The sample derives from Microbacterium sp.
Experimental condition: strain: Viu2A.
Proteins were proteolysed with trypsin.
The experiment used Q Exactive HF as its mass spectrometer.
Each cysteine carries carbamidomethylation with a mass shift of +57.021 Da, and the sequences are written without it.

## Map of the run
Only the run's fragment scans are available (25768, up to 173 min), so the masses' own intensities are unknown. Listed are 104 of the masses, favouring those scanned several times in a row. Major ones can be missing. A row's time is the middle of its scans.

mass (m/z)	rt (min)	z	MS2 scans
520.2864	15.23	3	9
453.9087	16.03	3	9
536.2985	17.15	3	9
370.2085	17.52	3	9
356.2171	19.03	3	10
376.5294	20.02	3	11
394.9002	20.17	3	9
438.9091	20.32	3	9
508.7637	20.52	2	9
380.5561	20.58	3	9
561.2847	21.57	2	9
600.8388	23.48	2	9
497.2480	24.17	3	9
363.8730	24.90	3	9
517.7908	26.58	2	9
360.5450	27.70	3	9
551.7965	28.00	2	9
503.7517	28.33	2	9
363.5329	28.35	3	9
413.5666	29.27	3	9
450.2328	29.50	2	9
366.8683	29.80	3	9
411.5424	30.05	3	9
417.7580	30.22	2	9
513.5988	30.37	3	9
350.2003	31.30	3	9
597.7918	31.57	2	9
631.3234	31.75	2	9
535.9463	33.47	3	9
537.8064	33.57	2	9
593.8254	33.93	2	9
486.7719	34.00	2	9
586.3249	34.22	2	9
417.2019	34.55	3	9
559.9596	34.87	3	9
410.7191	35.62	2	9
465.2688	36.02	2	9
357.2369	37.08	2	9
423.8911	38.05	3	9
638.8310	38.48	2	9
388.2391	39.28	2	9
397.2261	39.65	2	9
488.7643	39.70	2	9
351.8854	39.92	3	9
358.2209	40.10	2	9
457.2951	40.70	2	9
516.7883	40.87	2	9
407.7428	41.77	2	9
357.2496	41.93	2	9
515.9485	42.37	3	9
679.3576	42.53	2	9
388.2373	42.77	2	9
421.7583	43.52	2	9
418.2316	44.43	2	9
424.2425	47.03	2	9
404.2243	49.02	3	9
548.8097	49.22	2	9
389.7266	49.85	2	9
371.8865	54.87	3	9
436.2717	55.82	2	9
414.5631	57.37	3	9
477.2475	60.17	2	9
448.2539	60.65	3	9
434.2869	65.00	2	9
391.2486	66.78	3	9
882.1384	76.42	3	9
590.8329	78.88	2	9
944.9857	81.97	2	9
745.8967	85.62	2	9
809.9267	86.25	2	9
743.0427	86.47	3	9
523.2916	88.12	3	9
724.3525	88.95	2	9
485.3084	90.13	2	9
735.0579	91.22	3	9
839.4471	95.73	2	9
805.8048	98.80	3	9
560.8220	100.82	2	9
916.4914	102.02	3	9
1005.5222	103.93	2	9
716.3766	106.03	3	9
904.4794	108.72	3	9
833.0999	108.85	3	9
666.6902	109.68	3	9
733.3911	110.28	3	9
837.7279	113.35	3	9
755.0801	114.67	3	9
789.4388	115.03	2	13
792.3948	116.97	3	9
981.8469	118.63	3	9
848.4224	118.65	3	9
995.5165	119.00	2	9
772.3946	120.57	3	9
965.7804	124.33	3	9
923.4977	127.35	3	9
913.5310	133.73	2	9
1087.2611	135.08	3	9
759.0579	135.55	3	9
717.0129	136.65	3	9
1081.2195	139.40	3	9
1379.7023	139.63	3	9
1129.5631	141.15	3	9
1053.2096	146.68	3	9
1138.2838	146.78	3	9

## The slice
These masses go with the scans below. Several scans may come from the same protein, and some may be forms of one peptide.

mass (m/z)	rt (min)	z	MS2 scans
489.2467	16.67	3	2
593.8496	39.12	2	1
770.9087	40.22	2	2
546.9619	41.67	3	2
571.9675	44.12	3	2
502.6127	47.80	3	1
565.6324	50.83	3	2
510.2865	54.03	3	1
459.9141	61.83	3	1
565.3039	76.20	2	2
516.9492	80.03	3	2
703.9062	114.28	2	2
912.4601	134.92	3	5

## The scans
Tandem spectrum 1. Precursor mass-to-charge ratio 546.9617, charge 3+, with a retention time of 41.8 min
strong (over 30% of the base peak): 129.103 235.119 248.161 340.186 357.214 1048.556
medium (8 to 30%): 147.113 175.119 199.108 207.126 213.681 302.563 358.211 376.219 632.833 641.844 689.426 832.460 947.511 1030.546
Match: KIDPHTEESLIQTK
Est. probability: 0.99
From: Response regulator transcription factor (NMQ05_13535, A0ACD4B3V8, Microbacterium maritypicum)
Peak assignments: 129.103: y(1)-18, 147.113: y(1), 207.126: internal PH-28, 235.119: internal PH, 248.161: y(2), 340.186: b(3)-17, 357.214: b(3), 358.211: y(3)-18, 376.219: y(3), 632.833: y(11)-18^2+, 641.844: y(11)^2+, 689.426: y(6), 947.511: y(8), 1030.546: y(9)-18, 1048.556: y(9)

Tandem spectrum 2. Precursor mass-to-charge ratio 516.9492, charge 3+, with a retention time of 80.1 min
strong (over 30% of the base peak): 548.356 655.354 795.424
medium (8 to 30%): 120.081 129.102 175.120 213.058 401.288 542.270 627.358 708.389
Match: AQRGELVSCFLLR
Est. probability: 0.99
From: Ribonucleoside-diphosphate reductase (nrdE, A0AAJ5VEI5, Microbacterium maritypicum)
Peak assignments: 120.081: imm. F, 175.120: y(1), 401.288: y(3), 542.270: b(5), 548.356: y(4), 627.358: a(6), 655.354: b(6), 708.389: y(5), 795.424: y(6)

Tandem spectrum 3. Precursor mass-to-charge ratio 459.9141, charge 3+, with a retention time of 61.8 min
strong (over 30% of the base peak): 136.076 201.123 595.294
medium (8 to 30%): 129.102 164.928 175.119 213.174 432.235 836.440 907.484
Match: DINKAQIYAWR
Est. probability: 0.99
From: Ribonucleoside-diphosphate reductase (nrdE, A0AAJ5VEI5, Microbacterium maritypicum)
Peak assignments: 136.076: imm. Y, 175.119: y(1), 201.123: a(2), 432.235: y(3), 595.294: y(4), 836.440: y(6), 907.484: y(7)

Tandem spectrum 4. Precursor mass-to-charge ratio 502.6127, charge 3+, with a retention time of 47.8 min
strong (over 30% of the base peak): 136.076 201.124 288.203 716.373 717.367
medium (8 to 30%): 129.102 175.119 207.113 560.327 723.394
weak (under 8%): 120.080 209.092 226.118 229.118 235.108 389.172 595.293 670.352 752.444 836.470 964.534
Compared with scan 3, the neutral mass is about 128.10 Da heavier. Shifted by that mass: scan 3's y(3) to 560.327 (y(4) here), y(4) to 723.394 (y(5) here), y(6) to 964.534 (y(7) here).
Match: DINKAQIYAWRK
Est. probability: 0.90
From: Ribonucleoside-diphosphate reductase (nrdE, A0AAJ5VEI5, Microbacterium maritypicum)
Peak assignments: 129.102: y(1)-18, 136.076: imm. Y, 201.124: a(2), 229.118: b(2), 560.327: y(4), 670.352: b(6), 723.394: y(5), 836.470: y(6), 964.534: y(7)

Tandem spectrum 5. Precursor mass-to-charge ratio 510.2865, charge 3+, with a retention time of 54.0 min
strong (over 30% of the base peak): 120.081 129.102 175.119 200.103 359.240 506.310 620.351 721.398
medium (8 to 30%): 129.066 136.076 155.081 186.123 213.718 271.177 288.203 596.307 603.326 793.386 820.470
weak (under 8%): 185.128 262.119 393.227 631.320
Match: KKGLNVNDAVTDVR
Est. probability: 0.60
Could also be: another sequence or form - 0.40
From: ABC transporter permease (NMQ05_01805, A0ACD4B6P9, Microbacterium maritypicum), if the peptide is right
Peak assignments: 129.102: b(2)^2+, 175.119: y(1), 271.177: b(5)^2+
Likely interfering peptide: AGAVSQLAFR (2+, m/z 510.29): 129.066: b(2), 200.103: b(3), 393.227: y(3), 506.310: y(4), 721.398: y(6), 820.470: y(7)

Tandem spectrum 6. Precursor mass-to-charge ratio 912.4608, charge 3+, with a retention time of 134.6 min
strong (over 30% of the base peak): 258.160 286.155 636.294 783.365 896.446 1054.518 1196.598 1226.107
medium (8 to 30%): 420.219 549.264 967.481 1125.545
Match: VWLNEIIERDGVDAASALFSESTGR
Est. probability: 0.90
From: Phosphoribosylformylglycinamidine synthase subunit PurL (purL, A0AAJ5VBL7, Microbacterium maritypicum)
Peak assignments: 258.160: a(2), 286.155: b(2), 420.219: y(4), 549.264: y(5), 636.294: y(6), 783.365: y(7), 896.446: y(8), 967.481: y(9), 1054.518: y(10), 1125.545: y(11), 1196.598: y(12)

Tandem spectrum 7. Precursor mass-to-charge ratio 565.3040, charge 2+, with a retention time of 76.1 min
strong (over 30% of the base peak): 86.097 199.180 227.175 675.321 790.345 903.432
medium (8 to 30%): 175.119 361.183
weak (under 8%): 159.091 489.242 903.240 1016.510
Match: LIIDWQGER
Est. probability: 0.99
From: Phosphoribosylformylglycinamidine synthase subunit PurL (purL, A0AAJ5VBL7, Microbacterium maritypicum)
Peak assignments: 86.097: imm. L/I, 159.091: imm. W, 175.119: y(1), 199.180: a(2), 227.175: b(2), 361.183: y(3), 489.242: y(4), 675.321: y(5), 790.345: y(6), 903.432: y(7), 1016.510: y(8)

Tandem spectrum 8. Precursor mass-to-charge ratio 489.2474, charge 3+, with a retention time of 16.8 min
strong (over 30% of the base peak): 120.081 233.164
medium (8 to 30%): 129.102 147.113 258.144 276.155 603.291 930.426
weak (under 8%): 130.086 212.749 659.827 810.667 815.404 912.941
Match: FLDTKRENADEK
Est. probability: 0.90
From: Ribonucleoside-diphosphate reductase (nrdE, A0AAJ5VEI5, Microbacterium maritypicum)
Peak assignments: 120.081: imm. F, 129.102: y(1)-18, 130.086: y(1)-17, 147.113: y(1), 233.164: a(2), 258.144: y(2)-18, 276.155: y(2), 603.291: y(10)^2+, 659.827: y(11)^2+

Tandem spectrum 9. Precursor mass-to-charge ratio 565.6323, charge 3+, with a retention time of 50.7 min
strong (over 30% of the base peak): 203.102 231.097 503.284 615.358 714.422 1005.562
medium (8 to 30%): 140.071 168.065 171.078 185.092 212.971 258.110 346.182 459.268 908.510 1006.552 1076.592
Match: TETSSLAPGHVGVLGGGR
Est. probability: 0.90
From: 3-hydroxyacyl-CoA dehydrogenase family protein (PWF71_05105, A0AAJ6AQP4, Microbacterium maritypicum)
Peak assignments: 203.102: a(2), 231.097: b(2), 346.182: y(4), 459.268: y(5), 503.284: y(11)^2+, 615.358: y(7), 714.422: y(8), 908.510: y(10), 1005.562: y(11), 1076.592: y(12)

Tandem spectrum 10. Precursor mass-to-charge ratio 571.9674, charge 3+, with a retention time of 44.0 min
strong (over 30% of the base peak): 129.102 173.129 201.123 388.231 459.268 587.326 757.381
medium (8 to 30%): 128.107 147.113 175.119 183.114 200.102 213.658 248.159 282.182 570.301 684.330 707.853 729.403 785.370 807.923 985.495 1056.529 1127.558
Match: VTVVERDADAAQAAAAR
Est. probability: 0.99
From: 3-hydroxyacyl-CoA dehydrogenase family protein (PWF71_05105, A0AAJ6AQP4, Microbacterium maritypicum)
Peak assignments: 173.129: a(2), 175.119: y(1), 183.114: b(2)-18, 200.102: internal AQ, 201.123: b(2), 282.182: b(3)-18, 388.231: y(4), 459.268: y(5), 570.301: y(6)-17, 587.326: y(6), 707.853: y(14)^2+, 729.403: y(8), 757.381: y(15)^2+, 807.923: y(16)^2+, 985.495: b(9), 1056.529: b(10), 1127.558: b(11)

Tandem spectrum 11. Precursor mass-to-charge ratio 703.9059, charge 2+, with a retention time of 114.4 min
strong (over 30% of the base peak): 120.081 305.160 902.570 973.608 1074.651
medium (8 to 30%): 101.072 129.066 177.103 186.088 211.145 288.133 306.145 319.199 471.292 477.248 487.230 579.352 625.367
Match: GAGFTAPILFLTAK
Est. probability: 0.99
From: Response regulator transcription factor (NMQ05_13535, A0ACD4B3V8, Microbacterium maritypicum)
Peak assignments: 101.072: a(2), 120.081: imm. F, 129.066: b(2), 186.088: b(3), 211.145: internal PI, 288.133: internal GFT-18, 306.145: internal GFT, 319.199: y(3), 487.230: b(6)-18, 579.352: y(5), 902.570: y(8), 973.608: y(9), 1074.651: y(10)

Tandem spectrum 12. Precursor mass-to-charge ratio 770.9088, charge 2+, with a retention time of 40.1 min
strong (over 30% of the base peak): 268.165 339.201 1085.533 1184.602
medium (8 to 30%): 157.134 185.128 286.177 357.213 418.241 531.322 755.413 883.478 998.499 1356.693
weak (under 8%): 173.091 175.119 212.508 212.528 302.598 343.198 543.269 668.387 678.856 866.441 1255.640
Match: ALTAVSDQSHIGSVR
Est. probability: 0.99
From: Ribonucleoside-diphosphate reductase (nrdE, A0AAJ5VEI5, Microbacterium maritypicum)
Peak assignments: 157.134: a(2), 173.091: internal TA, 175.119: y(1), 185.128: b(2), 268.165: b(3)-18, 286.177: b(3), 339.201: b(4)-18, 357.213: b(4), 418.241: y(4), 531.322: y(5), 543.269: y(10)^2+, 668.387: y(6), 678.856: y(13)^2+, 755.413: y(7), 866.441: y(8)-17, 883.478: y(8), 998.499: y(9), 1085.533: y(10), 1184.602: y(11), 1255.640: y(12), 1356.693: y(13)

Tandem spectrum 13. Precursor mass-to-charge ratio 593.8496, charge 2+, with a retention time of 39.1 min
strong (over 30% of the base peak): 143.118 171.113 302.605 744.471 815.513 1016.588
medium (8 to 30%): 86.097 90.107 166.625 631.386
Match: GINSALQLSKR
Est. probability: 0.90
From: Ribonucleoside-diphosphate reductase (nrdE, A0AAJ5VEI5, Microbacterium maritypicum)
Peak assignments: 86.097: imm. L/I, 143.118: a(2), 171.113: b(2), 631.386: y(5), 744.471: y(6), 815.513: y(7), 1016.588: y(9)

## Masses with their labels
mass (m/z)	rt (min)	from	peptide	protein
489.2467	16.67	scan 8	FLDTKRENADEK	nrdE
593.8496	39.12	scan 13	GINSALQLSKR	nrdE
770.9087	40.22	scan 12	ALTAVSDQSHIGSVR	nrdE
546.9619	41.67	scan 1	KIDPHTEESLIQTK	Response regulator transcription factor (A0ACD4B3V8)
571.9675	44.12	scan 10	VTVVERDADAAQAAAAR	3-hydroxyacyl-CoA dehydrogenase family protein (A0AAJ6AQP4)
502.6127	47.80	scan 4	DINKAQIYAWRK	nrdE
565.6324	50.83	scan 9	TETSSLAPGHVGVLGGGR	3-hydroxyacyl-CoA dehydrogenase family protein (A0AAJ6AQP4)
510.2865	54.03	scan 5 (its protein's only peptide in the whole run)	KKGLNVNDAVTDVR (uncertain)	ABC transporter permease (A0ACD4B6P9), if the peptide is right (rests on one peptide)
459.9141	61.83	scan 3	DINKAQIYAWR	nrdE
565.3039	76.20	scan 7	LIIDWQGER	purL
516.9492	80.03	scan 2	AQRGELVSCFLLR	nrdE
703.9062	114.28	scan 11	GAGFTAPILFLTAK	Response regulator transcription factor (A0ACD4B3V8)
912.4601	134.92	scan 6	VWLNEIIERDGVDAASALFSESTGR	purL

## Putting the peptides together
- Scans 1 and 11: 2 peptides of Response regulator transcription factor (NMQ05_13535, A0ACD4B3V8, Microbacterium maritypicum). These scans cover residues 71-84 and 204-217 of its 230 residues.
- Scans 2, 3, 4, 8, 12 and 13: 6 peptides of Ribonucleoside-diphosphate reductase (nrdE, A0AAJ5VEI5, Microbacterium maritypicum). These scans cover residues 172-184, 195-205, 271-282, 443-457 and 675-686 of its 714 residues.
- Scans 6 and 7: 2 peptides of Phosphoribosylformylglycinamidine synthase subunit PurL (purL, A0AAJ5VBL7, Microbacterium maritypicum). These scans cover residues 374-382 and 681-705 of its 776 residues.
- Scans 9 and 10: 2 peptides of 3-hydroxyacyl-CoA dehydrogenase family protein (PWF71_05105, A0AAJ6AQP4, Microbacterium maritypicum). These scans cover residues 2-19 and 35-51 of its 289 residues.